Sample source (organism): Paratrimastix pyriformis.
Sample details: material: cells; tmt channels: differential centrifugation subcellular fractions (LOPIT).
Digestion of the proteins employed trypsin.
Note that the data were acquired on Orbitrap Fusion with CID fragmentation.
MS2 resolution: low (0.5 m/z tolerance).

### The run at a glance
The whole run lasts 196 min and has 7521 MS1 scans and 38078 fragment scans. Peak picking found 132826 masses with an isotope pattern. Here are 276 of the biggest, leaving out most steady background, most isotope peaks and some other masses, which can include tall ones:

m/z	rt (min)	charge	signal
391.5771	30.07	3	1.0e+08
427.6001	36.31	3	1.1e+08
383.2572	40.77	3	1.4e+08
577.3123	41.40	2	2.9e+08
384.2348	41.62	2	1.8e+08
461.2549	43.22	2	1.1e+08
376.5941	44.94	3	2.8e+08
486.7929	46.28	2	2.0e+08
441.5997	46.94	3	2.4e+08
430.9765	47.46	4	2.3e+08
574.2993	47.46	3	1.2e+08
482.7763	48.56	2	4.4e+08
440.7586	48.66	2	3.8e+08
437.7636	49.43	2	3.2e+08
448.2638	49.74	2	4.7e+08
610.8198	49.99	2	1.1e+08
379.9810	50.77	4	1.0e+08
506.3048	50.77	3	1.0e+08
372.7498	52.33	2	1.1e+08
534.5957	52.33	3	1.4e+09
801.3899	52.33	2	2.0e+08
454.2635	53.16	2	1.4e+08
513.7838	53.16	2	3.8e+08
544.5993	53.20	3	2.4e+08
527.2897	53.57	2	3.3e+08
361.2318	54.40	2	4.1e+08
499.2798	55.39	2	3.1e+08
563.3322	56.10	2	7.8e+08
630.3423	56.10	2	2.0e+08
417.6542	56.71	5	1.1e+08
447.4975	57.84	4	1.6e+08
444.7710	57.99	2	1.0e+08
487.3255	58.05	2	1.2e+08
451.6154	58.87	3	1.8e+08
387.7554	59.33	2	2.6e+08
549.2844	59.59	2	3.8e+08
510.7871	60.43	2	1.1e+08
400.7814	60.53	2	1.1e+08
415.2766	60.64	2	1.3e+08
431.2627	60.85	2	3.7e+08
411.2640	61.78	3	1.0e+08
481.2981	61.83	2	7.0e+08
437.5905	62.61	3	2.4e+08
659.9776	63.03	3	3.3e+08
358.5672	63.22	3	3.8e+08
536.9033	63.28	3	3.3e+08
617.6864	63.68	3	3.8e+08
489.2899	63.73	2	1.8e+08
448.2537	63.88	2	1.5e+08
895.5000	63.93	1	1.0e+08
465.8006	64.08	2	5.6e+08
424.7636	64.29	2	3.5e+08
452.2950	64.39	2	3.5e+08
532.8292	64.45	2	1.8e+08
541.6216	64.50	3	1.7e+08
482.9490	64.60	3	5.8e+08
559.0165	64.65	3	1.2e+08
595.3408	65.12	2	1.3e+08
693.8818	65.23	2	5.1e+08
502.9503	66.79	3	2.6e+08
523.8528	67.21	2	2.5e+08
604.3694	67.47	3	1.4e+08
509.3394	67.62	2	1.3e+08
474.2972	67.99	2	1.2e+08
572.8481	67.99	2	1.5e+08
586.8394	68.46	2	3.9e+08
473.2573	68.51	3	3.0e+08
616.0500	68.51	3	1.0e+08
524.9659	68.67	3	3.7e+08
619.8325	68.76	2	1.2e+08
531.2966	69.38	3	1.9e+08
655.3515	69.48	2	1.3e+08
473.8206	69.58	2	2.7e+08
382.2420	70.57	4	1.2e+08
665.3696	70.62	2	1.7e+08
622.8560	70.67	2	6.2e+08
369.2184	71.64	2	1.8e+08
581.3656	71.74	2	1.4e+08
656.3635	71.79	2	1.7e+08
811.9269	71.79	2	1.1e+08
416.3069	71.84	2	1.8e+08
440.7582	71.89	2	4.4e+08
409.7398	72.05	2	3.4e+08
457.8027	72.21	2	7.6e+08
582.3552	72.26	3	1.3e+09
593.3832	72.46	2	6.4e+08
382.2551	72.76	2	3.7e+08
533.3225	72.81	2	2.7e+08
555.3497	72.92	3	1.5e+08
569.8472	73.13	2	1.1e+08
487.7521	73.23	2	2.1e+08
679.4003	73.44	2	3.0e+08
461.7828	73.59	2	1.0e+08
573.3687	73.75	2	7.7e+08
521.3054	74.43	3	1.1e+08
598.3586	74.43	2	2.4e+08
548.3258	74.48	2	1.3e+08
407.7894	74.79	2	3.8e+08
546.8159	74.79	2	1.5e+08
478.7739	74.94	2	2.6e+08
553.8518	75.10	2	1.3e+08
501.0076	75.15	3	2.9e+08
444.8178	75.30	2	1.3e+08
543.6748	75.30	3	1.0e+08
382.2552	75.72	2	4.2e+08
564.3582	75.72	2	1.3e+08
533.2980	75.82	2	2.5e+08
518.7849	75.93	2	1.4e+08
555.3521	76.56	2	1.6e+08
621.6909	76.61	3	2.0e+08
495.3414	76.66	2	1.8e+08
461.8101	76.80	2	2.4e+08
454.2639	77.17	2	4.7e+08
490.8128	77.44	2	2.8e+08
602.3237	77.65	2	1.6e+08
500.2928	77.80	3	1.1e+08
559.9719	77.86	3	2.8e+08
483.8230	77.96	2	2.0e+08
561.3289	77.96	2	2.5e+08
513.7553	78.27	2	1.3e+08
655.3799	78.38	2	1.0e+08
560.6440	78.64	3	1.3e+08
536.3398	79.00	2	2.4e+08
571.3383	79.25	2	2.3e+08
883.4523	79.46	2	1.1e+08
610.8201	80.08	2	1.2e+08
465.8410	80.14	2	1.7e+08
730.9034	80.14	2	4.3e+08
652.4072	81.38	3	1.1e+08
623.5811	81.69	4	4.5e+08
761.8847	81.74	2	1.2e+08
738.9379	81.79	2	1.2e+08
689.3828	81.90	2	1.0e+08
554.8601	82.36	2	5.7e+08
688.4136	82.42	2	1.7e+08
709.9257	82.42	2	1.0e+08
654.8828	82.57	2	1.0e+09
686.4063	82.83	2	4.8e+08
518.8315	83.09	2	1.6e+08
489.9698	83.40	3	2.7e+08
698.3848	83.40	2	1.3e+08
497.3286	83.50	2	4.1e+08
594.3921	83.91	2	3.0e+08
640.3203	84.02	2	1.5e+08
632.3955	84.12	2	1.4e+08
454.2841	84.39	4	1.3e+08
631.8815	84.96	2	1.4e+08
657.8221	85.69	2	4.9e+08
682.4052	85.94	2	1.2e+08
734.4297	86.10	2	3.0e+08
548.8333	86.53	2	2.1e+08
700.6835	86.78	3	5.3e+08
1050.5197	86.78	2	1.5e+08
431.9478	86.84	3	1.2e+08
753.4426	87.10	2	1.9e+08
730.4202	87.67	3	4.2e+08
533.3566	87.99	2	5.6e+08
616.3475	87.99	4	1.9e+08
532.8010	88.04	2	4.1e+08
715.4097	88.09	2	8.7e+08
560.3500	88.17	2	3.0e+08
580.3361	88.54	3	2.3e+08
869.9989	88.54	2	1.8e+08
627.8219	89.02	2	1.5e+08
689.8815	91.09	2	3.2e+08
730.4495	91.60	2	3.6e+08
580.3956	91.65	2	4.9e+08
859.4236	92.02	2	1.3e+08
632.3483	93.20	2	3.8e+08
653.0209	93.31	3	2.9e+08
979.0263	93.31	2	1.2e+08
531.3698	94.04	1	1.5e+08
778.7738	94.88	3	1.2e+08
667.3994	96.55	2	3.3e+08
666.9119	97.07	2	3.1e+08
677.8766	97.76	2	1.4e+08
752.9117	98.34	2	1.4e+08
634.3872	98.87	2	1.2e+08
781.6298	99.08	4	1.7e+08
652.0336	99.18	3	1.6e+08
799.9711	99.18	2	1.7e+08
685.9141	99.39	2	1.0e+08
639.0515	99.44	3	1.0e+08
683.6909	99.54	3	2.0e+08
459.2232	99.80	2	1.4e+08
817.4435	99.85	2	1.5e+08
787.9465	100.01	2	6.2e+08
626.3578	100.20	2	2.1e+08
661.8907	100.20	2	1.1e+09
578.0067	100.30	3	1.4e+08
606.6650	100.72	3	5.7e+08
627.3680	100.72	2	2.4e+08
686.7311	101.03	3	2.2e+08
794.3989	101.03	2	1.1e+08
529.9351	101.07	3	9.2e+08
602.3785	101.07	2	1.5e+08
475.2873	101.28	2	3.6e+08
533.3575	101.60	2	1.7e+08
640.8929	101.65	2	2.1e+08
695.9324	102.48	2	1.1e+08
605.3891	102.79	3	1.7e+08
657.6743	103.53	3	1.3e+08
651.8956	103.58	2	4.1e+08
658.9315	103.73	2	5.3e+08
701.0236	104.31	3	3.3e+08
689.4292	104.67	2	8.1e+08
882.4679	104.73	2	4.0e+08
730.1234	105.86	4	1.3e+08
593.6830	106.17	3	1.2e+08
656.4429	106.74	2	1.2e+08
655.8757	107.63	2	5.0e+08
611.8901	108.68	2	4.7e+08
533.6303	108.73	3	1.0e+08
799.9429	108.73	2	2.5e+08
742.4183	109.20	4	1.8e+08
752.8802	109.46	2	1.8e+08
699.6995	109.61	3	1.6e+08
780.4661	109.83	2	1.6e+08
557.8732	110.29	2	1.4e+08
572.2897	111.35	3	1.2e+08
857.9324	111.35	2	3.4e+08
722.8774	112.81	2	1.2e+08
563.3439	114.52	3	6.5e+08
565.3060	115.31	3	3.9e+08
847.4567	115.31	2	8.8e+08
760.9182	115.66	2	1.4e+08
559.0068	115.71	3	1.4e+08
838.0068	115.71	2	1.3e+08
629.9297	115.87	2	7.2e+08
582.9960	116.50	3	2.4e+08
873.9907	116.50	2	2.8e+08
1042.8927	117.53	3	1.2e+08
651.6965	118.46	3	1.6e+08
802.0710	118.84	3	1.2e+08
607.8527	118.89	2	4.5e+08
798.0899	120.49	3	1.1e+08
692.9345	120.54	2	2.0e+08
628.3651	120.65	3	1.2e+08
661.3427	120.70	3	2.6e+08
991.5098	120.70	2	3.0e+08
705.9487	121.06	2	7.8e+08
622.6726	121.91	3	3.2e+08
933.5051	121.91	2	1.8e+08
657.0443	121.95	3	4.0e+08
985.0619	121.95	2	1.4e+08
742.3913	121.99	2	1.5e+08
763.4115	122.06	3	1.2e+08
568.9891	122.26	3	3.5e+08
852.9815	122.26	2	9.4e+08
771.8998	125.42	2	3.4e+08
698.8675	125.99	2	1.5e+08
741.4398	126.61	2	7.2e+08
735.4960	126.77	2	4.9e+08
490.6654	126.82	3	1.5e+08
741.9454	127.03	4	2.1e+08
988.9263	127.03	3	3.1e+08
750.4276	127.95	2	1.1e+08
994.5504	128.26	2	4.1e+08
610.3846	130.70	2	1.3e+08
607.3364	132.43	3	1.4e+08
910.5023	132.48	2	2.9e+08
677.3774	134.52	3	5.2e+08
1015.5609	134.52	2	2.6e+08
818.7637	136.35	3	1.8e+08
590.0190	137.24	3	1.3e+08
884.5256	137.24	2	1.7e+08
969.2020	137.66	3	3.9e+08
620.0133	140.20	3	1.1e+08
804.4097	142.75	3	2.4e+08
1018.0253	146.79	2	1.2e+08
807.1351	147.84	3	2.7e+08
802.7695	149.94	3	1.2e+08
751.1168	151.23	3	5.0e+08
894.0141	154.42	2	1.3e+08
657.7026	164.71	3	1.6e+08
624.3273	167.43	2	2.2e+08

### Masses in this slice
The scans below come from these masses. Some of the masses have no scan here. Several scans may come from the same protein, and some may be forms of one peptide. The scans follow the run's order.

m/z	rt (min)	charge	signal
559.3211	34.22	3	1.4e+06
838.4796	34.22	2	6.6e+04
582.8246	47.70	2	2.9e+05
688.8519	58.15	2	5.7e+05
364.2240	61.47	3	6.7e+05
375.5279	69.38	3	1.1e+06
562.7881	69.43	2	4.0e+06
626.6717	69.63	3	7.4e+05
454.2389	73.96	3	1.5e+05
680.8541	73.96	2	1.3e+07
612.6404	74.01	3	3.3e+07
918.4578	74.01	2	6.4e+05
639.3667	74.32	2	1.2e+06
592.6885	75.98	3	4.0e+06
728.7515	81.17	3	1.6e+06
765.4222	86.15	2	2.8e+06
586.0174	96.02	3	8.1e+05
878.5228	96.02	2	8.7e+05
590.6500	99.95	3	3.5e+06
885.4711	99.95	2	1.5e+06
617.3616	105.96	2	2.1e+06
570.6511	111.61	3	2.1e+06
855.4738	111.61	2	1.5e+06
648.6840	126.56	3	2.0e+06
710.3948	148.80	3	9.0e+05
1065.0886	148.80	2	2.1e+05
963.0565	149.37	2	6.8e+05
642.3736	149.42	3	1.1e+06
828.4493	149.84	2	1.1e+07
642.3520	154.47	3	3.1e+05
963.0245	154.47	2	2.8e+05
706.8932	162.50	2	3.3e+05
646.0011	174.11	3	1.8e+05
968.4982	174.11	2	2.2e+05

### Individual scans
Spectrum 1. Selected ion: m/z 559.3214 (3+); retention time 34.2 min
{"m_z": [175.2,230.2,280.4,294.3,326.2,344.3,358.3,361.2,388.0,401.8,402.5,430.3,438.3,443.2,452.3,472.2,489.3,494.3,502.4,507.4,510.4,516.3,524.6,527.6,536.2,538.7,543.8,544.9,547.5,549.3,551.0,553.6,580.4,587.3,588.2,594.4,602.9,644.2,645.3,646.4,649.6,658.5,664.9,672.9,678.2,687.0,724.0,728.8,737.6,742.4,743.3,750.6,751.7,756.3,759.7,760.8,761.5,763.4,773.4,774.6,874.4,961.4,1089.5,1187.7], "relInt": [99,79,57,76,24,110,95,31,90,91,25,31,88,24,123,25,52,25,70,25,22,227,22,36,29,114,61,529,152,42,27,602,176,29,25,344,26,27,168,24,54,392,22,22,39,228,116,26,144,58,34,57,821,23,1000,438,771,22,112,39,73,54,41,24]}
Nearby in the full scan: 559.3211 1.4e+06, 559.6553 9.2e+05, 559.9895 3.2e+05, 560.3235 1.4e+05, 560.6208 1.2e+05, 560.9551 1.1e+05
Hits:
#1 (+229.16)-K(+229.16)QSTQGVQGER: high, 99%
Source protein: Reticulon-like protein (PAPYR_1995, A0ABQ8UQI9)
Fragment annotation:
y(1) 175.2
b(2) 2+ 358.3
y(3) 361.2
b(3) 2+ 401.8
b(4) 2+ 452.3
y(4) 489.3
b(5) 2+ 516.3
b(6) 2+ 544.9
prec-H2O 3+ 553.6
b(1) 587.3
b(7) 2+ 594.4
y(6) 645.3
y(6) isotope 646.4
b(8) 2+ 658.5
b(9) 2+ 687.0
b(10) 2+ 751.7
y(7) 773.4
y(8) 874.4
y(9) 961.4
y(10) 1089.5
b(7) 1187.7

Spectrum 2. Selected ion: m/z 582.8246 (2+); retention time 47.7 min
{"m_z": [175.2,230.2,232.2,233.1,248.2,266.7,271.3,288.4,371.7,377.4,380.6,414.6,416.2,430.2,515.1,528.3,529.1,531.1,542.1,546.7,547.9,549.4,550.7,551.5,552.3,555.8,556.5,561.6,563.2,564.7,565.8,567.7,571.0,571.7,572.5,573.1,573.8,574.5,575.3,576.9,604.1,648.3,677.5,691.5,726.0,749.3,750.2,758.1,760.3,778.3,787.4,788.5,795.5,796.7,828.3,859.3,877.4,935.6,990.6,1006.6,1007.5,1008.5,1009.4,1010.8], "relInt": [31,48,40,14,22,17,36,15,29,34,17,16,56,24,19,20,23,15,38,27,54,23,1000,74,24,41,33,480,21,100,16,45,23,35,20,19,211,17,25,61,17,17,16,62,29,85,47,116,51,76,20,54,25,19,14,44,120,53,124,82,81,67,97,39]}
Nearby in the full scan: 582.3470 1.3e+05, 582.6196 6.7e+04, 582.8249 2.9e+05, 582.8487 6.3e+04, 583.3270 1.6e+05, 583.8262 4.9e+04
Hits:
#1 (+229.16)-GETSSSVLR: high, 99%
Source protein: asparagine--tRNA ligase (PAPYR_7293, A0ABQ8UDE5)
Fragment annotation:
y(1) 175.2
b(2) 416.2
y(5) 561.6
prec-H2O 2+ 573.8
b(5) 691.5
y(7) 749.3
y(7) isotope 750.2
b(6)-H2O 760.3
b(6) 778.3
b(7)-H2O 859.3
b(7) 877.4
b(8) 990.6

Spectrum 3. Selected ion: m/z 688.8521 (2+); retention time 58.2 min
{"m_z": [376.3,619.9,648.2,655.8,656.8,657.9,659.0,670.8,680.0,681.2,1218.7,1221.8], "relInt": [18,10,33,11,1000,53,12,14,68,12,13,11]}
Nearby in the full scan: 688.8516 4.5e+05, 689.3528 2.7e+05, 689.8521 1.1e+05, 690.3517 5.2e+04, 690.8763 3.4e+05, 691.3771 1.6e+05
Hits:
#1 (+229.16)-YNSMM(+15.99)EK(+229.16): very low, 25%
#2 (+229.16)-YNSM(+15.99)MEK(+229.16): very low, 20%
Too few site-determining ions to place the modification firmly.
Source protein: Reticulon-like protein (PAPYR_1995, A0ABQ8UQI9), if the peptide is right
Fragment annotation, taking the likeliest candidate:
y(1) 376.3
prec-H2O 2+ 680.0

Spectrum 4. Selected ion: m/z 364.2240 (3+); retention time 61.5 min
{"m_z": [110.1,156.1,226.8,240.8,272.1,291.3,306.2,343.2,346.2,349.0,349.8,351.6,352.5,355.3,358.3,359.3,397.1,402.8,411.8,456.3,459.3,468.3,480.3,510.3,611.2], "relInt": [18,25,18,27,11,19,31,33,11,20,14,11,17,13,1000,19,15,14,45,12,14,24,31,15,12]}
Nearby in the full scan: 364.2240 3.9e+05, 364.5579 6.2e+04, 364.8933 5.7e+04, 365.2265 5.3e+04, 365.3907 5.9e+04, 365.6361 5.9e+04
Hits:
#1 (+229.16)-IHTLQLH: high, 99%
Source protein: asparagine--tRNA ligase (PAPYR_7293, A0ABQ8UDE5)
Fragment annotation:
y(1) 156.1
b(2) 2+ 240.8
y(5) 2+ 306.2
b(1) 343.2
prec-H2O 3+ 358.3
b(5) 2+ 411.8
b(6) 2+ 468.3
b(2) 480.3

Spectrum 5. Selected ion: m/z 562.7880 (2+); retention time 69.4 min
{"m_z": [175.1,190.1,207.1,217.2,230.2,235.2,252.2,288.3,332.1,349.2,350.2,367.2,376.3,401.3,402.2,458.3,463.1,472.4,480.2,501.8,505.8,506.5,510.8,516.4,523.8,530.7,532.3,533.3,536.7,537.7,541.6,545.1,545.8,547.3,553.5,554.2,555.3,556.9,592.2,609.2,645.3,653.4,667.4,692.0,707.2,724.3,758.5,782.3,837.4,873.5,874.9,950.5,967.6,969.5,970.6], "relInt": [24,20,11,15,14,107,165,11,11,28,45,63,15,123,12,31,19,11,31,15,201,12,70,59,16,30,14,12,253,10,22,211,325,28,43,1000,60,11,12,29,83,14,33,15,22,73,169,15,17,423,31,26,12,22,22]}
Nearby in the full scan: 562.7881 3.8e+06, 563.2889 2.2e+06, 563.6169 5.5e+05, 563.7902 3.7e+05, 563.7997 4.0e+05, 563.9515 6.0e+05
Hits:
#1 NHDLEDLIR: high, 99%
Source protein: asparagine--tRNA ligase (PAPYR_7293, A0ABQ8UDE5)
Fragment annotation:
y(1) 175.1
b(2)-NH3 235.2
b(2) 252.2
y(2) 288.3
b(3)-H2O 349.2
b(3)-NH3 350.2
b(3) 367.2
y(3) 401.3
y(3) isotope 402.2
b(4) 480.2
y(8) 2+ 505.8
y(4) 516.4
prec-H2O 2+ 554.2
b(5) 609.2
y(5) 645.3
b(6)-NH3 707.2
b(6) 724.3
y(6) 758.5
y(7) 873.5
b(8) 950.5

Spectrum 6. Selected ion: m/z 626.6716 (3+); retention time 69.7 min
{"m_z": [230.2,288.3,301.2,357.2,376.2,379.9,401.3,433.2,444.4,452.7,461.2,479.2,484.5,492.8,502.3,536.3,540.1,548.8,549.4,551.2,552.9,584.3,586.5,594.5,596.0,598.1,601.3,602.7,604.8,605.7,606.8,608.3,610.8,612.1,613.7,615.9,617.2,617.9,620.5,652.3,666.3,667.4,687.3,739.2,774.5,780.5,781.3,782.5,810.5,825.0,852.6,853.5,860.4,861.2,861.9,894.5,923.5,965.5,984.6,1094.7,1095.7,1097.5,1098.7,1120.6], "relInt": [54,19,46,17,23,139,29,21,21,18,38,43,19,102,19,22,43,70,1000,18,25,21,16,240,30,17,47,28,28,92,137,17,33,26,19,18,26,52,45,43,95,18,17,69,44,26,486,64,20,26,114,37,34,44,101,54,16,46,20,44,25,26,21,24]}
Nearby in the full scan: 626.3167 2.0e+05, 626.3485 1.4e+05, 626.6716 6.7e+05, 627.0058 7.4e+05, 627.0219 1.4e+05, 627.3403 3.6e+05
Hits:
#1 (+229.16)-TYGDDIPEK(+229.16)PER: high, 99%
Source protein: asparagine--tRNA ligase (PAPYR_7293, A0ABQ8UDE5)
Fragment annotation:
y(4) 2+ 379.9
y(3) 401.3
y(6) 2+ 492.8
y(7) 2+ 549.4
y(8) 2+ 606.8
b(4) 666.3
b(4) isotope 667.4
y(11) 2+ 774.5
b(5) 781.3
b(5) isotope 782.5
b(11) 2+ 852.6
b(6) 894.5
y(6) 984.6
y(7) 1097.5
y(7) isotope 1098.7
b(8) 1120.6

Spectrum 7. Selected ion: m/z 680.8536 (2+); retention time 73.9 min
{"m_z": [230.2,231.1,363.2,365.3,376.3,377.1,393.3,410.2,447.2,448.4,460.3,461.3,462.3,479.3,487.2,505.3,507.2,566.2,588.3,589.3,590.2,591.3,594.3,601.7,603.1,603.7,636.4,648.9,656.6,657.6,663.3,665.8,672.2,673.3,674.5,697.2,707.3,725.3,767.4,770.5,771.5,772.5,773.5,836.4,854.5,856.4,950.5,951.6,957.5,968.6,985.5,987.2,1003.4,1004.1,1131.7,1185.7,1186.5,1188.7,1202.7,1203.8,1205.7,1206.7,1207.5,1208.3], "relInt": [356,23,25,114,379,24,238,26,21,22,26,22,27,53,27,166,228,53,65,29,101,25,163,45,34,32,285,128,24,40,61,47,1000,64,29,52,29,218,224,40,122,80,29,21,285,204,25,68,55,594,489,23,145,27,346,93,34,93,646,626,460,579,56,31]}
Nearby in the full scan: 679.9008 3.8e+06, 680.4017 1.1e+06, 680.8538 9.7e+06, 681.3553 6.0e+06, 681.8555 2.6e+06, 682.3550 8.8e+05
Hits:
#1 (+229.16)-YNSMMEK(+229.16): high, 99%
Source protein: Reticulon-like protein (PAPYR_1995, A0ABQ8UQI9)
Fragment annotation:
a(1) 365.3
y(1) 376.3
b(1) 393.3
a(2) 479.3
y(2)-H2O 487.2
y(2) 505.3
b(2) 507.2
b(3) 594.3
y(3) 636.4
prec-H2O 2+ 672.2
b(4)-H2O 707.3
b(4) 725.3
y(4) 767.4
y(5) 854.5
b(5) 856.4
y(6)-H2O 950.5
a(6) 957.5
y(6) 968.6
b(6) 985.5

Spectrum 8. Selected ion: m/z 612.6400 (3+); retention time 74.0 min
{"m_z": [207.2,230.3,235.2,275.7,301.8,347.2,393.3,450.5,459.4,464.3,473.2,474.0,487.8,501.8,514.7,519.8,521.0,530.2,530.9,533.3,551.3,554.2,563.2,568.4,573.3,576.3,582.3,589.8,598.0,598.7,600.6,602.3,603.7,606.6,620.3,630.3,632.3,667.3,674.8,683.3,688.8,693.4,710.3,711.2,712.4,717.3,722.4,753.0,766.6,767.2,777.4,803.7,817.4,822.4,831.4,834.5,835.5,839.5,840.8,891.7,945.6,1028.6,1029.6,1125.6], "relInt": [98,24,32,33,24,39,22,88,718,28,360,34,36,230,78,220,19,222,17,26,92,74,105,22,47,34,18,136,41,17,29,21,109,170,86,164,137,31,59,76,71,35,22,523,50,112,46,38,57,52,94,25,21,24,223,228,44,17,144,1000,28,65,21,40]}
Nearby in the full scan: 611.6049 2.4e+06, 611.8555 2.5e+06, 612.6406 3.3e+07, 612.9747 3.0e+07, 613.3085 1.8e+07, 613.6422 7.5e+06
Hits:
#1 (+229.16)-YGTC(+57.02)PHGGFGLGVER: high, 99%
Source protein: asparagine--tRNA ligase (PAPYR_7293, A0ABQ8UDE5)
Fragment annotation:
b(1) 393.3
b(6) 2+ 473.2
b(7) 2+ 501.8
y(10) 2+ 514.7
b(8) 2+ 530.2
b(3)-H2O 533.3
b(3) 551.3
y(11) 2+ 563.2
y(5) 573.3
b(9) 2+ 603.7
prec-H2O 3+ 606.6
y(6) 630.3
b(10) 2+ 632.3
b(11) 2+ 688.8
b(4)-H2O 693.4
b(4) 711.2
b(4) isotope 712.4
b(12) 2+ 717.3
y(14) 2+ 722.4
y(7) 777.4
y(8)-NH3 817.4
b(14)-H2O 2+ 822.4
b(14) 2+ 831.4
y(8) 834.5
y(8) isotope 835.5
b(6) 945.6
y(10) 1028.6
y(10) isotope 1029.6
y(11) 1125.6

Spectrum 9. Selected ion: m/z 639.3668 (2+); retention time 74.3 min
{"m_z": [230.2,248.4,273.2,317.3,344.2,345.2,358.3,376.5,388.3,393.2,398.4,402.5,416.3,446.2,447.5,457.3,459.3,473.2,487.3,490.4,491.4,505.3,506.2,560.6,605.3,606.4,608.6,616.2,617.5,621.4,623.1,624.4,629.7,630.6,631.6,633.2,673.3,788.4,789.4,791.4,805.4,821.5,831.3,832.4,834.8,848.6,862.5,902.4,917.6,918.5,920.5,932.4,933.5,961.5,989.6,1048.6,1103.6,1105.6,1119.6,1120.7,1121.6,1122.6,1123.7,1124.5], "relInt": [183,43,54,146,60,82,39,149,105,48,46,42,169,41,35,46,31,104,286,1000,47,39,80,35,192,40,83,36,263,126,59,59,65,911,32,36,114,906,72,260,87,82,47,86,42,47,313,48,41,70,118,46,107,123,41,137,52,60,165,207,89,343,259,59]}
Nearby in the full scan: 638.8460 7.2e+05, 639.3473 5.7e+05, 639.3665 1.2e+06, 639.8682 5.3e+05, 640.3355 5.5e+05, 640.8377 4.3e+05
Hits:
#1 (+229.16)-SVAWDNK(+229.16): high, 99%
Source protein: Nuclear export mediator factor NEMF (PAPYR_11165, A0ABQ8U9C9)
Fragment annotation:
b(1) 317.3
y(1)-H2O 358.3
y(1) 376.5
a(2) 388.3
b(2)-H2O 398.4
b(2) 416.3
a(3) 459.3
b(3) 487.3
y(2) 490.4
y(2) isotope 491.4
y(3) 605.3
y(3) isotope 606.4
prec-H2O 2+ 630.6
b(4) 673.3
b(5) 788.4
b(5) isotope 789.4
y(4) 791.4
y(5) 862.5
b(6) 902.4
y(6) 961.5

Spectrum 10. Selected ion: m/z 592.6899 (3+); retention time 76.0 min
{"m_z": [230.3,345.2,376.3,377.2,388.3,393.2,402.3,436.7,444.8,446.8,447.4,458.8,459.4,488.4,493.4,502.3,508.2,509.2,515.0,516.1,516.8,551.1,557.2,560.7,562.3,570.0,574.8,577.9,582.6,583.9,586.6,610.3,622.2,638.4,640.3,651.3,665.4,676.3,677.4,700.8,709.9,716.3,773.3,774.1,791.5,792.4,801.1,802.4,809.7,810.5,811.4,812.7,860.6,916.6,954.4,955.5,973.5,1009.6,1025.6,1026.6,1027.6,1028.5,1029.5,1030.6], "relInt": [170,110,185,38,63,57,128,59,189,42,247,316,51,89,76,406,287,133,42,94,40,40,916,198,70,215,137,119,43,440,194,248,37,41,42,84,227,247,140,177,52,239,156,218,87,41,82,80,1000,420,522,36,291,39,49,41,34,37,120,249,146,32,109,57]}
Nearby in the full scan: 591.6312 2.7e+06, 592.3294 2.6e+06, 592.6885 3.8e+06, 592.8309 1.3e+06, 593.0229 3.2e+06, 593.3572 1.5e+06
Hits:
#1 (+229.16)-DK(+229.16)TLSYYAK(+229.16): high, 99%
Source protein: Dual adapter for phosphotyrosine and 3-phosphotyrosine and 3-phosphoinositide (PAPYR_9244, A0ABQ8UCJ1)
Fragment annotation:
b(1) 345.2
y(1) 376.3
y(1) isotope 377.2
b(3) 2+ 402.3
y(2) 447.4
b(4) 2+ 458.8
b(5)-H2O 2+ 493.4
b(5) 2+ 502.3
b(6)-H2O 2+ 574.8
b(6) 2+ 583.9
y(3) 610.3
b(7) 2+ 665.4
b(8) 2+ 700.8
y(8) 2+ 716.3
y(4) 773.3
y(5) 860.6
b(4) 916.6
y(6) 973.5

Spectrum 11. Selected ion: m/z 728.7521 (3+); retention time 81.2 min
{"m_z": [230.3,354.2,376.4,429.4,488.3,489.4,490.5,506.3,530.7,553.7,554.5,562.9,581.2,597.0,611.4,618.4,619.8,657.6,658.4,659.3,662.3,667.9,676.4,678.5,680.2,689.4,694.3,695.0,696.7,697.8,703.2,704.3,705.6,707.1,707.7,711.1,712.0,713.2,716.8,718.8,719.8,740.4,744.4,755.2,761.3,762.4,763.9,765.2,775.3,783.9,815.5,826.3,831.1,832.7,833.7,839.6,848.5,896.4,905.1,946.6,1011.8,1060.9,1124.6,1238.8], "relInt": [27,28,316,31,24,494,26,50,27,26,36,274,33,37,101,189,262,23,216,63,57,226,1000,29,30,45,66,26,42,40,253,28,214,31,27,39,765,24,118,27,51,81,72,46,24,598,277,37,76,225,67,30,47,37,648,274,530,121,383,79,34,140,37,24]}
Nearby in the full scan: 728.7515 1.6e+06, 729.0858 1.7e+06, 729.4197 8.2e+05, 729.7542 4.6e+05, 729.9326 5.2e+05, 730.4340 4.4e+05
Hits:
#1 NDAK(+229.16)PAGQINIAGSEIK(+229.16): high, 99%
Source protein: Dual adapter for phosphotyrosine and 3-phosphotyrosine and 3-phosphoinositide (PAPYR_9244, A0ABQ8UCJ1)
Fragment annotation:
b(2) 230.3
y(1) 376.4
y(2) 489.4
y(2) isotope 490.5
b(8) 2+ 506.3
b(9) 2+ 562.9
y(3) 618.4
b(10) 2+ 619.8
b(4) 658.4
b(4) isotope 659.3
b(11) 2+ 676.4
y(11) 2+ 680.2
b(12)-H2O 2+ 703.2
y(4) 705.6
b(12) 2+ 712.0
b(13) 2+ 740.4
y(5) 762.4
y(13) 2+ 763.9
b(14) 2+ 783.9
y(6)-H2O 815.5
y(6) 833.7
b(15)-H2O 2+ 839.6
b(15) 2+ 848.5
b(16)-H2O 2+ or b(16)-NH3 2+ 896.4
b(16) 2+ 905.1
y(7) 946.6
y(8) 1060.9
b(9) 1124.6
b(10) 1238.8

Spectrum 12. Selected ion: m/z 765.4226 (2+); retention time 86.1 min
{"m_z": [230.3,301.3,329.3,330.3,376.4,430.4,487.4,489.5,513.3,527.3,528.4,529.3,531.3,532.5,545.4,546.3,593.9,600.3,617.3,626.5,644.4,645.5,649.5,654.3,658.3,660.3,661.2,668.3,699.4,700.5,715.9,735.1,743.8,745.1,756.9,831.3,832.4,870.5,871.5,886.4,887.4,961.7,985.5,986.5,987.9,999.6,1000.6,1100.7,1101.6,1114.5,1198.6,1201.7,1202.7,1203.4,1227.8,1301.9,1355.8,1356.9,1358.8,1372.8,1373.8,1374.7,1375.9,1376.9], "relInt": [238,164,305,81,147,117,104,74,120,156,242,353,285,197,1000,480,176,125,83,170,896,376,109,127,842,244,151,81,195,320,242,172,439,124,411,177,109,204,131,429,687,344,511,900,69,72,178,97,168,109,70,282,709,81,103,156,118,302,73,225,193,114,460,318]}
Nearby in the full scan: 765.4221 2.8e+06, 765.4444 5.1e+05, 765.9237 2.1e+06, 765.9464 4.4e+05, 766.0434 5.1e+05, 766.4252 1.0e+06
Hits:
#1 (+229.16)-VTTLPEDQLER: high, 99%
Source protein: Nuclear export mediator factor NEMF (PAPYR_11165, A0ABQ8U9C9)
Fragment annotation:
a(1) 301.3
b(1) 329.3
b(2) 430.4
b(3)-H2O 513.3
y(4)-H2O 527.3
y(4)-NH3 528.4
b(3) 531.3
y(4) 545.4
y(4) isotope 546.3
b(4)-H2O 626.5
b(4) 644.4
b(4) isotope 645.5
y(5) 660.3
b(6) 870.5
b(6) isotope 871.5
y(7) 886.4
b(7) 985.5
y(8) 999.6
y(9) 1100.7
a(9) 1198.6
y(10) 1201.7
b(10) 1355.8

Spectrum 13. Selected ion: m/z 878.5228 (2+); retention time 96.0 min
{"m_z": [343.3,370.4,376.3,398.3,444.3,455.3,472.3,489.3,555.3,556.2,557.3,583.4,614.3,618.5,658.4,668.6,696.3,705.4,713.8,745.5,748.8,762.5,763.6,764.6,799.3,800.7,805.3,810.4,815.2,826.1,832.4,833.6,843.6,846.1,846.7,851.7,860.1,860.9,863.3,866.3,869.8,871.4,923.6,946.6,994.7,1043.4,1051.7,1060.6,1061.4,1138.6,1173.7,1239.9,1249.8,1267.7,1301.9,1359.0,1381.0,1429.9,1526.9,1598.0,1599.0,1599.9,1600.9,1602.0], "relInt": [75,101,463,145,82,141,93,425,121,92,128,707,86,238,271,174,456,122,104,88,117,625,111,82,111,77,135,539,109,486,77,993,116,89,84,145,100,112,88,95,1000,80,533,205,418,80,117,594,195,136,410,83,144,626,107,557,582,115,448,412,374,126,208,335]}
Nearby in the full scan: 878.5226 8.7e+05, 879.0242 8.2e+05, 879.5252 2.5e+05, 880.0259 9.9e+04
Compared with scan 11, the neutral mass is about 428.20 Da lighter. The peaks in common include scan 11's y(1), y(2), y(3), y(4), y(5), y(6), y(7) and y(8). Moved by the same mass: that scan's b(9) to 696.3 (b(5) here), b(10) to 810.4 (b(6) here).
Hits:
#1 (+229.16)-PAGQINIAGSEIK(+229.16): high, 99%
Source protein: Dual adapter for phosphotyrosine and 3-phosphotyrosine and 3-phosphoinositide (PAPYR_9244, A0ABQ8UCJ1)
Fragment annotation:
a(2) 370.4
y(1) 376.3
b(2) 398.3
b(3) 455.3
y(2)-NH3 472.3
y(2) 489.3
a(4) 555.3
b(4) 583.4
y(3) 618.5
a(5) 668.6
b(5) 696.3
y(4) 705.4
y(5)-NH3 745.5
y(5) 762.5
y(5) isotope 763.6
b(6) 810.4
y(6) 833.6
prec-H2O 2+ 869.8
b(7) 923.6
y(7) 946.6
b(8) 994.7
b(9) 1051.7
y(8) 1060.6
y(8) isotope 1061.4
b(10) 1138.6
y(9) 1173.7
b(11)-H2O 1249.8
b(11) 1267.7
y(10) 1301.9
y(11) 1359.0
b(12) 1381.0
y(12) 1429.9

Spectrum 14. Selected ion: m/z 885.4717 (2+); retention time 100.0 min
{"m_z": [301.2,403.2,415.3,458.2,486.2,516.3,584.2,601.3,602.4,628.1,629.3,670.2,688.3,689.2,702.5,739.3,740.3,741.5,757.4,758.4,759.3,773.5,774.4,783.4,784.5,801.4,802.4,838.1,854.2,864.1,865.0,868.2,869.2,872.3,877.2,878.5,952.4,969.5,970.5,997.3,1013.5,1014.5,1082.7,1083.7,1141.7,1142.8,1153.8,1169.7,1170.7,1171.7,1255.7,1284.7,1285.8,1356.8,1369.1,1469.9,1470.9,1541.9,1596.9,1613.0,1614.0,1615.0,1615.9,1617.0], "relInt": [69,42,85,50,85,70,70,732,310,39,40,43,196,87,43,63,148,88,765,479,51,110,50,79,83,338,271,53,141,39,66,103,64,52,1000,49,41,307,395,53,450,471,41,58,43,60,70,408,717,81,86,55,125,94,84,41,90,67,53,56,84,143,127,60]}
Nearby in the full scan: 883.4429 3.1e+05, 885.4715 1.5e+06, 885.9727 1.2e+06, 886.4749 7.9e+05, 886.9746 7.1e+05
Hits:
#1 (+229.16)-ANADSLPDQLLNNR: high, 99%
Source protein: asparagine--tRNA ligase (PAPYR_7293, A0ABQ8UDE5)
Fragment annotation:
b(1) 301.2
y(3) 403.2
b(2) 415.3
a(3) 458.2
b(3) 486.2
y(4) 516.3
b(4)-NH3 584.2
b(4) 601.3
b(4) isotope 602.4
y(5) 629.3
b(5)-H2O 670.2
b(5) 688.3
b(5) isotope 689.2
y(6)-NH3 740.3
y(6)-NH3 isotope 741.5
y(6) 757.4
y(6) isotope 758.4
a(6) 773.5
b(6)-H2O 783.4
b(6)-NH3 784.5
b(6) 801.4
y(7) 872.3
y(8)-NH3 952.4
y(8) 969.5
b(8) 1013.5
b(9) 1141.7
y(10) 1169.7
y(11) 1284.7

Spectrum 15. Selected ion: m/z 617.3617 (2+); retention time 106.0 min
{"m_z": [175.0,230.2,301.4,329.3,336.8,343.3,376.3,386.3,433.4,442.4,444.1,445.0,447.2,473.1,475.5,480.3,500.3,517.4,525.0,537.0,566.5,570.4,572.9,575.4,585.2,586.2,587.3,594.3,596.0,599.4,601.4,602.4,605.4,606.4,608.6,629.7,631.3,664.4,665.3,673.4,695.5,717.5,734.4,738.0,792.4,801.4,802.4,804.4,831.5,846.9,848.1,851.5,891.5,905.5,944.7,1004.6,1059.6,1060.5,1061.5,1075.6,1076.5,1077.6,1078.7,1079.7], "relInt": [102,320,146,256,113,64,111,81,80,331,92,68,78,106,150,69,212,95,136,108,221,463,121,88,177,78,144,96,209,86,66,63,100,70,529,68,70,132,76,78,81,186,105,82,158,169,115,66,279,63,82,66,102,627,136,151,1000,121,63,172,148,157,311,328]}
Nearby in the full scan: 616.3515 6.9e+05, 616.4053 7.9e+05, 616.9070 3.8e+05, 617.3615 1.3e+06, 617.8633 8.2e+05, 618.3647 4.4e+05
Hits:
#1 (+229.16)-VLQFNLDR: high, 98%
Source protein: Nuclear export mediator factor NEMF (PAPYR_11165, A0ABQ8U9C9)
Fragment annotation:
y(1) 175.0
a(1) 301.4
b(1) 329.3
b(2) 442.4
y(4) 517.4
b(3) 570.4
prec-H2O 2+ 608.6
y(5) 664.4
y(5) isotope 665.3
b(4) 717.5
y(6) 792.4
b(5) 831.5
y(7) 905.5
b(6) 944.7
b(7) 1059.6
b(7) isotope 1060.5

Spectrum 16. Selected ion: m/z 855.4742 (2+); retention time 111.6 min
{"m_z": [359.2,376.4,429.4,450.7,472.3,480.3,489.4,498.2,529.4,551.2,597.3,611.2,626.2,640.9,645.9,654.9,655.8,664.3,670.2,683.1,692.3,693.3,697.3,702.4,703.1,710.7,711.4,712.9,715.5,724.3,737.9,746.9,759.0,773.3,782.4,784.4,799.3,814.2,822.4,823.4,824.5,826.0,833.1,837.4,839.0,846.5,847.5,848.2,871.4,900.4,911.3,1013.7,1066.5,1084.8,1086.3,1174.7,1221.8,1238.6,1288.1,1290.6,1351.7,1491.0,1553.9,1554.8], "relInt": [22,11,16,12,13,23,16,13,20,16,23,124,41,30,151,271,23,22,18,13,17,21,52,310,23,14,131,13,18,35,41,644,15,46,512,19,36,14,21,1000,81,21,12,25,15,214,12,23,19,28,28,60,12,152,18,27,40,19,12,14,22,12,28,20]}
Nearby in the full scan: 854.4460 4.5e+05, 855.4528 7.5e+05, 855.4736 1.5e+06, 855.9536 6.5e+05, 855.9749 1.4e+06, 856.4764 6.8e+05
Hits:
#1 (+229.16)-AQQIETLAHSIAAQ: high, 99%
Source protein: Reticulon-like protein (PAPYR_1995, A0ABQ8UQI9)
Fragment annotation:
a(3) 529.4
b(9) 2+ 611.2
y(6) 626.2
b(10)-H2O 2+ 645.9
b(10) 2+ 654.9
y(7) 697.3
b(11)-H2O 2+ 702.4
b(11) 2+ 711.4
b(12) 2+ 746.9
b(5)-NH3 or b(13) 2+ 782.4
b(5) 799.3
prec-H2O 2+ 846.5
b(6) 900.4
y(9) 911.3
b(7) 1013.7
b(8) 1084.8
b(9) 1221.8

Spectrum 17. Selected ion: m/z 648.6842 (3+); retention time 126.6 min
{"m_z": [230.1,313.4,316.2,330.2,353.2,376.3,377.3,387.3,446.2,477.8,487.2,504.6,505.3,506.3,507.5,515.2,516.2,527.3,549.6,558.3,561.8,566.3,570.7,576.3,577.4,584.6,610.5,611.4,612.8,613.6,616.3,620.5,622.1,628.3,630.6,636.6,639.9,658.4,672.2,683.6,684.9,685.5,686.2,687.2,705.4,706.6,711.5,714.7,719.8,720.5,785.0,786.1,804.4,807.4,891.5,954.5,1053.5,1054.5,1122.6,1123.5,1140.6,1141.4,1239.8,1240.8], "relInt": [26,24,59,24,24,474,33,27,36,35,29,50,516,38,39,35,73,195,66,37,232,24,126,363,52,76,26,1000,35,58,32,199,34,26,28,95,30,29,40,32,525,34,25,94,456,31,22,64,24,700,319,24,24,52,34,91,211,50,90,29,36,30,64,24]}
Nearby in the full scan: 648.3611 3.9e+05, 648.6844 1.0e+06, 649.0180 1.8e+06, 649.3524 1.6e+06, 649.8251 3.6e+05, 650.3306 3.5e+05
Hits:
#1 (+229.16)-ALDDYFVSVEAEK(+229.16): high, 99%
Source protein: Nuclear export mediator factor NEMF (PAPYR_11165, A0ABQ8U9C9)
Fragment annotation:
y(4) 2+ 353.2
y(1) 376.3
y(1) isotope 377.3
y(6) 2+ 446.2
b(6) 2+ 477.8
y(2) 505.3
y(2) isotope 506.3
b(7) 2+ 527.3
y(3)-H2O 558.3
b(8)-H2O 2+ 561.8
b(8) 2+ 570.7
y(3) 576.3
y(3) isotope 577.4
b(9)-H2O 2+ 611.4
a(4) 616.3
b(9) 2+ 620.5
b(10) 2+ 684.9
y(4) 705.4
b(11) 2+ 720.5
b(12) 2+ 785.0
y(5) 804.4
b(5) 807.4
y(6) 891.5
b(6) 954.5
b(7) 1053.5
b(7) isotope 1054.5
b(8)-H2O 1122.6
b(8)-H2O isotope 1123.5
b(8) 1140.6
b(8) isotope 1141.4
b(9) 1239.8
b(9) isotope 1240.8

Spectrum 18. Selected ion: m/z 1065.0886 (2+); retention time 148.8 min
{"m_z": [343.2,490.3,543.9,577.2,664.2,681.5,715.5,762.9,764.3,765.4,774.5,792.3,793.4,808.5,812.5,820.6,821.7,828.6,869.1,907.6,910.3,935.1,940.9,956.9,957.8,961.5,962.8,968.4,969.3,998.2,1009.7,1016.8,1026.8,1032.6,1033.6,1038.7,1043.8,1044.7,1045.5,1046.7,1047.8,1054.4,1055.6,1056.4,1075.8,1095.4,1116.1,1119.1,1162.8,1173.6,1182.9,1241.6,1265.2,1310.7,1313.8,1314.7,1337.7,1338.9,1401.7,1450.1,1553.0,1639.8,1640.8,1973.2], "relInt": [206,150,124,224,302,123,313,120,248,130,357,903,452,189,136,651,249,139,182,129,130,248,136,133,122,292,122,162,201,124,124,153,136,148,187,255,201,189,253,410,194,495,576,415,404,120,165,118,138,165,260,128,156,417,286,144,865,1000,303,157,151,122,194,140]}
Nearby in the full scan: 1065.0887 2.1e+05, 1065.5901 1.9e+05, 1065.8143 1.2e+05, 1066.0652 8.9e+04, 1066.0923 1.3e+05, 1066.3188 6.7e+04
Hits:
#1 (+229.16)-LFSSQPADSFPLFSK(+229.16): high, 99%
Source protein: Uncharacterized protein (PAPYR_6839, A0ABQ8UED1)
Fragment annotation:
b(1) 343.2
b(2) 490.3
b(3) 577.2
b(4) 664.2
a(5) 764.3
b(5)-H2O 774.5
b(5) 792.3
b(5) isotope 793.4
y(5) or y(13) 2+ 820.6
y(7) 1054.4
b(8) 1075.8
y(10) 1337.7
y(12) 1553.0
y(13) 1639.8

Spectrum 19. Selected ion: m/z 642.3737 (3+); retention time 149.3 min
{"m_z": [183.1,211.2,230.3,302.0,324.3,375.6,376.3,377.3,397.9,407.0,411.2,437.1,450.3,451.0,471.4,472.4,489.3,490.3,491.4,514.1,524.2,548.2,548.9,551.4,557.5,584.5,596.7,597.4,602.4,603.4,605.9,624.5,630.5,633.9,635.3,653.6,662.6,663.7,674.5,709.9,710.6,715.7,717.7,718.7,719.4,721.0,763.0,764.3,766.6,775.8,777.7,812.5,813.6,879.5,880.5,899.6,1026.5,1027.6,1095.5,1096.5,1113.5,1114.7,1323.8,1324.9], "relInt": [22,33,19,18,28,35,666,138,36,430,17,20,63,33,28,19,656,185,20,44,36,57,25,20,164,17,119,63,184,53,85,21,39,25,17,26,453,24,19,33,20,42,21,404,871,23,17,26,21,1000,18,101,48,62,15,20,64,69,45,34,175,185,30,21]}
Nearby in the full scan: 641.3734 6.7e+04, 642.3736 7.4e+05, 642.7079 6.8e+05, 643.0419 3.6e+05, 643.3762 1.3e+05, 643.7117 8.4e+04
Hits:
#1 (+229.16)-EIYEDFSPLLLK(+229.16): high, 99%
Source protein: Nuclear export mediator factor NEMF (PAPYR_11165, A0ABQ8U9C9)
Fragment annotation:
y(1) 376.3
y(1) isotope 377.3
y(5) 2+ 407.0
y(6) 2+ 450.3
y(2)-H2O 471.4
y(2) 489.3
y(2) isotope 490.3
b(7)-H2O 2+ 548.2
b(7) 2+ 557.5
b(8)-H2O 2+ 596.7
y(3) 602.4
y(3) isotope 603.4
b(8) 2+ 605.9
b(3) 635.3
b(9) 2+ 662.6
b(10)-H2O 2+ 709.9
b(10) 2+ or y(10)-H2O 2+ 718.7
b(4) 764.3
b(11)-H2O 2+ 766.6
b(11) 2+ 775.8
y(5) 812.5
y(5) isotope 813.6
b(5) 879.5
b(5) isotope 880.5
y(6) 899.6
b(6) 1026.5
b(7)-H2O 1095.5
b(7)-H2O isotope 1096.5
b(7) 1113.5
b(9) 1323.8
b(9) isotope 1324.9

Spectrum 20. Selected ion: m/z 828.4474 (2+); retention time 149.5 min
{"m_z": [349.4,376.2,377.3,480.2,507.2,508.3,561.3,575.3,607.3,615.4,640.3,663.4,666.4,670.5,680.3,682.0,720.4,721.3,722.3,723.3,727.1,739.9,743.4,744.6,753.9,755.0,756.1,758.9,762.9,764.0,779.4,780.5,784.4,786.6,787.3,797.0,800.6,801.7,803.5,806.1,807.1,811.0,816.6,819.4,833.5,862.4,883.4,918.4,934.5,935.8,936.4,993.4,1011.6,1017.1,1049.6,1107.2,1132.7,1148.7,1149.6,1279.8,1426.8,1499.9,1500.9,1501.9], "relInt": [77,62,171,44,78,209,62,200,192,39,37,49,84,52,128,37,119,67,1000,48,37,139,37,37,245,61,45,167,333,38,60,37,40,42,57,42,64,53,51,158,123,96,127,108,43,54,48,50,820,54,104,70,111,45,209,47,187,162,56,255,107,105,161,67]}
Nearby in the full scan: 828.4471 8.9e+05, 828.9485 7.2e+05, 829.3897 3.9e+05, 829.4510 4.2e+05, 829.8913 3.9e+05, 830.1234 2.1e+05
Hits:
#1 (+229.16)-FMVDTIGRPIFM: high, 99%
Source protein: asparagine--tRNA ligase (PAPYR_7293, A0ABQ8UDE5)
Fragment annotation:
a(1) 349.4
b(1) 377.3
a(2) 480.2
y(4) 507.2
b(2) 508.3
b(3) 607.3
y(11) 2+ 640.3
y(5) 663.4
b(10) 2+ 680.3
y(6) 720.4
y(6) isotope 721.3
b(4) 722.3
b(4) isotope 723.3
b(11) 2+ 753.9
y(7)-NH3 816.6
prec-H2O 2+ 819.4
y(7) 833.5
b(6)-H2O 918.4
y(8) 934.5
b(6) 936.4
b(7) 993.4
y(9) 1049.6
b(8)-NH3 1132.7
y(10) 1148.7
y(11) 1279.8

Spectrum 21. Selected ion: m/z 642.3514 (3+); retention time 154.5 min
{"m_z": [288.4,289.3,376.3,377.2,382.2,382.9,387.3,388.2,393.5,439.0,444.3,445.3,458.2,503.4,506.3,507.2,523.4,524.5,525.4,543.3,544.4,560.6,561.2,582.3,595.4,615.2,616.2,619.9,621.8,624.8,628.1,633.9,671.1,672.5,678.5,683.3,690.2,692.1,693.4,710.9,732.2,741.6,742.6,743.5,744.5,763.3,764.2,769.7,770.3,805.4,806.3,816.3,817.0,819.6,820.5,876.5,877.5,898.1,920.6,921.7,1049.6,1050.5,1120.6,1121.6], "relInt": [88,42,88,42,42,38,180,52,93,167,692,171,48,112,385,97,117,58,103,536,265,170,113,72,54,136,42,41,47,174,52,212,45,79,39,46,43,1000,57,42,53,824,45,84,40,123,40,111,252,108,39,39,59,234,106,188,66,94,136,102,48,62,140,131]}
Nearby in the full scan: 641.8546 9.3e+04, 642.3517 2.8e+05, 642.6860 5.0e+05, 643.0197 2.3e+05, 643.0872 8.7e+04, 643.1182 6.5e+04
Hits:
#1 (+229.16)-YIPC(+57.02)LEDYVVGVIR: high, 99%
Source protein: Exosome complex exonuclease RRP40 (PAPYR_6377, A0ABQ8UJU9)
Fragment annotation:
y(3) 387.3
y(3) isotope 388.2
y(4) 444.3
y(4) isotope 445.3
b(6) 2+ 503.4
b(2) 506.3
b(2) isotope 507.2
y(9) 2+ 525.4
y(5) 543.3
b(7) 2+ 561.2
b(9) 2+ 692.1
b(10) 2+ 741.6
b(4) 763.3
b(4) isotope 764.2
b(11) 2+ 770.3
y(7) 805.4
y(7) isotope 806.3
b(12) 2+ 819.6
b(5) 876.5
b(5) isotope 877.5
y(8) 920.6
y(8) isotope 921.7
y(9) 1049.6
b(7) 1120.6

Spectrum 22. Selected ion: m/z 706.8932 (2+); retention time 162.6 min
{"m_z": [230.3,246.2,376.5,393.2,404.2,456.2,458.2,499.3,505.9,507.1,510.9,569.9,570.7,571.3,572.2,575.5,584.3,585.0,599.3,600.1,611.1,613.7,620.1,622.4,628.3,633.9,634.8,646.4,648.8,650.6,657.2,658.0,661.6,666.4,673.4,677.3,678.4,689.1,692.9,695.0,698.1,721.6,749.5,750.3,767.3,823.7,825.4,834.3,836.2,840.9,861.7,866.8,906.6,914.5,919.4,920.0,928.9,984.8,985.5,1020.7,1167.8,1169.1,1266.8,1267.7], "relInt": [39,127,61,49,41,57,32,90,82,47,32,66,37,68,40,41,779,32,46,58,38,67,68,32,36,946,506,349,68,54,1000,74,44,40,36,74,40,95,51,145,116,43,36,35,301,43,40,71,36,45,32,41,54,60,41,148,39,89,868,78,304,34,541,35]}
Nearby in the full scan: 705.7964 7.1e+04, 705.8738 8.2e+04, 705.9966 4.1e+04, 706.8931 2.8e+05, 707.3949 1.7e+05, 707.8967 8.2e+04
Hits:
#1 (+229.16)-VGLFPYNFVQ: high, 99%
Source protein: Dual adapter for phosphotyrosine and 3-phosphotyrosine and 3-phosphoinositide (PAPYR_9244, A0ABQ8UCJ1)
Fragment annotation:
y(2) 246.2
y(3) 393.2
b(3) 499.3
b(4) 646.4
prec-H2O 2+ 698.1
y(6) 767.3
b(6) 906.6
y(7) 914.5
b(7) 1020.7
b(8) 1167.8
b(9) 1266.8
b(9) isotope 1267.7

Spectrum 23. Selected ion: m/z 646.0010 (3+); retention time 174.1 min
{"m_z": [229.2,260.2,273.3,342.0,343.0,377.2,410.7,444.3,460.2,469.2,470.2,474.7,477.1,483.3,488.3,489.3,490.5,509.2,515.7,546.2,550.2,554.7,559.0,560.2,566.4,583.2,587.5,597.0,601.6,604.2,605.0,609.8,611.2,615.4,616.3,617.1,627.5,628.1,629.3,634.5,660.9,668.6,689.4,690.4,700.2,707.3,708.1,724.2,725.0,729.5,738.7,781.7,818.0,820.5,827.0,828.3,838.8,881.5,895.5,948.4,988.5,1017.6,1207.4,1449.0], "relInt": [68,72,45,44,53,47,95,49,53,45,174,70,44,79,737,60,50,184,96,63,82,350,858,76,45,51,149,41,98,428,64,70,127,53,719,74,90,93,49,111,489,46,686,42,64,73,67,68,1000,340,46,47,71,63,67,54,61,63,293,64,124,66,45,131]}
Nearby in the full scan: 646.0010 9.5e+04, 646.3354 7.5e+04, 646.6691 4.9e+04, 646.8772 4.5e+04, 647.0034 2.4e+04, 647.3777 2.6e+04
Hits:
#1 (+229.16)-DGTGFLQC(+57.02)VLGAPMIQ: high, 99%
Source protein: asparagine--tRNA ligase (PAPYR_7293, A0ABQ8UDE5)
Fragment annotation:
y(2) 260.2
b(6) 2+ 410.7
y(4)-H2O 470.2
y(4) 488.3
y(4) isotope 489.3
b(8) 2+ 554.7
b(4) 560.2
b(9) 2+ 604.2
y(6) 616.3
y(6) isotope 617.1
b(10) 2+ 660.9
b(11) 2+ or b(5)-H2O 689.4
b(5) 707.3
b(12) 2+ 725.0
y(7) 729.5
b(6) 820.5
b(14) 2+ 838.8
b(15) 2+ 895.5
b(7) 948.4
y(9) 988.5

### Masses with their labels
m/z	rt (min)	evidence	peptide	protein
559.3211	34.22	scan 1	(+229.16)-K(+229.16)QSTQGVQGER	Reticulon-like protein (A0ABQ8UQI9)
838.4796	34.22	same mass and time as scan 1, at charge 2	(+229.16)-K(+229.16)QSTQGVQGER	Reticulon-like protein (A0ABQ8UQI9)
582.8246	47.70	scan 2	(+229.16)-GETSSSVLR	asparagine--tRNA ligase (A0ABQ8UDE5)
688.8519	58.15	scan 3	(+229.16)-YNSMM(+15.99)EK(+229.16) (only a guess)	Reticulon-like protein (A0ABQ8UQI9), if the peptide is right
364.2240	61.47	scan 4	(+229.16)-IHTLQLH	asparagine--tRNA ligase (A0ABQ8UDE5)
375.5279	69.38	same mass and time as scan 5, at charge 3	NHDLEDLIR	asparagine--tRNA ligase (A0ABQ8UDE5)
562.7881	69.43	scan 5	NHDLEDLIR	asparagine--tRNA ligase (A0ABQ8UDE5)
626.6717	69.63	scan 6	(+229.16)-TYGDDIPEK(+229.16)PER	asparagine--tRNA ligase (A0ABQ8UDE5)
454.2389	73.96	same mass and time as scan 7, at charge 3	(+229.16)-YNSMMEK(+229.16)	Reticulon-like protein (A0ABQ8UQI9)
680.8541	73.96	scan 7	(+229.16)-YNSMMEK(+229.16)	Reticulon-like protein (A0ABQ8UQI9)
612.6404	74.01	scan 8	(+229.16)-YGTC(+57.02)PHGGFGLGVER	asparagine--tRNA ligase (A0ABQ8UDE5)
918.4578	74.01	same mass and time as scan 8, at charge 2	(+229.16)-YGTC(+57.02)PHGGFGLGVER	asparagine--tRNA ligase (A0ABQ8UDE5)
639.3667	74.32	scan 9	(+229.16)-SVAWDNK(+229.16)	Nuclear export mediator factor NEMF (A0ABQ8U9C9)
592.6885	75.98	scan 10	(+229.16)-DK(+229.16)TLSYYAK(+229.16)	Dual adapter for phosphotyrosine and 3-phosphotyrosine and 3-phosphoinositide (A0ABQ8UCJ1)
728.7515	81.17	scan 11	NDAK(+229.16)PAGQINIAGSEIK(+229.16)	Dual adapter for phosphotyrosine and 3-phosphotyrosine and 3-phosphoinositide (A0ABQ8UCJ1)
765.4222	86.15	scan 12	(+229.16)-VTTLPEDQLER	Nuclear export mediator factor NEMF (A0ABQ8U9C9)
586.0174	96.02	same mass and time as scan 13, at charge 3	(+229.16)-PAGQINIAGSEIK(+229.16)	Dual adapter for phosphotyrosine and 3-phosphotyrosine and 3-phosphoinositide (A0ABQ8UCJ1)
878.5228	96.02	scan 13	(+229.16)-PAGQINIAGSEIK(+229.16)	Dual adapter for phosphotyrosine and 3-phosphotyrosine and 3-phosphoinositide (A0ABQ8UCJ1)
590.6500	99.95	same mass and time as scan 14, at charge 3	(+229.16)-ANADSLPDQLLNNR	asparagine--tRNA ligase (A0ABQ8UDE5)
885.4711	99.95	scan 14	(+229.16)-ANADSLPDQLLNNR	asparagine--tRNA ligase (A0ABQ8UDE5)
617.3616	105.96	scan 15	(+229.16)-VLQFNLDR	Nuclear export mediator factor NEMF (A0ABQ8U9C9)
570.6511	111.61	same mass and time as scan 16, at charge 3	(+229.16)-AQQIETLAHSIAAQ	Reticulon-like protein (A0ABQ8UQI9)
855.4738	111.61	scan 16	(+229.16)-AQQIETLAHSIAAQ	Reticulon-like protein (A0ABQ8UQI9)
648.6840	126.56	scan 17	(+229.16)-ALDDYFVSVEAEK(+229.16)	Nuclear export mediator factor NEMF (A0ABQ8U9C9)
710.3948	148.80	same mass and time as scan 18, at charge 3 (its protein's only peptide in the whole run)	(+229.16)-LFSSQPADSFPLFSK(+229.16)	Uncharacterized protein (A0ABQ8UED1) (rests on one peptide)
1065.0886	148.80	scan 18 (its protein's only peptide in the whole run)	(+229.16)-LFSSQPADSFPLFSK(+229.16)	Uncharacterized protein (A0ABQ8UED1) (rests on one peptide)
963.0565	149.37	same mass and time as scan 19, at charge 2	(+229.16)-EIYEDFSPLLLK(+229.16)	Nuclear export mediator factor NEMF (A0ABQ8U9C9)
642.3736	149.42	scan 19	(+229.16)-EIYEDFSPLLLK(+229.16)	Nuclear export mediator factor NEMF (A0ABQ8U9C9)
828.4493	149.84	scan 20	(+229.16)-FMVDTIGRPIFM	asparagine--tRNA ligase (A0ABQ8UDE5)
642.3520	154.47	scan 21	(+229.16)-YIPC(+57.02)LEDYVVGVIR	Exosome complex exonuclease RRP40 (A0ABQ8UJU9)
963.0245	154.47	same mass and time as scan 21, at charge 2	(+229.16)-YIPC(+57.02)LEDYVVGVIR	Exosome complex exonuclease RRP40 (A0ABQ8UJU9)
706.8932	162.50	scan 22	(+229.16)-VGLFPYNFVQ	Dual adapter for phosphotyrosine and 3-phosphotyrosine and 3-phosphoinositide (A0ABQ8UCJ1)
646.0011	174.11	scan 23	(+229.16)-DGTGFLQC(+57.02)VLGAPMIQ	asparagine--tRNA ligase (A0ABQ8UDE5)
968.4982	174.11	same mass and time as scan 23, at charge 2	(+229.16)-DGTGFLQC(+57.02)VLGAPMIQ	asparagine--tRNA ligase (A0ABQ8UDE5)

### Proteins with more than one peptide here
- Scans 1, 7 and 16: 3 peptides of Reticulon-like protein (PAPYR_1995, A0ABQ8UQI9). These scans cover residues 123-147 and 155-161 of its 271 residues. Scan 3 may belong here too.
- Scans 2, 4, 5, 6, 8, 14, 20 and 23: 8 peptides of asparagine--tRNA ligase (PAPYR_7293, A0ABQ8UDE5). These scans cover residues 112-118, 146-161, 211-224, 230-238, 406-429, 471-479 and 500-514 of its 540 residues.
- Scans 9, 12, 15, 17 and 19: 5 peptides of Nuclear export mediator factor NEMF (PAPYR_11165, A0ABQ8U9C9). These scans cover residues 359-370, 399-411, 454-461, 716-722 and 1082-1092 of its 1218 residues.
- Scans 10, 11, 13 and 22: 4 peptides of Dual adapter for phosphotyrosine and 3-phosphotyrosine and 3-phosphoinositide (PAPYR_9244, A0ABQ8UCJ1). These scans cover residues 187-196, 245-253 and 255-271 of its 319 residues.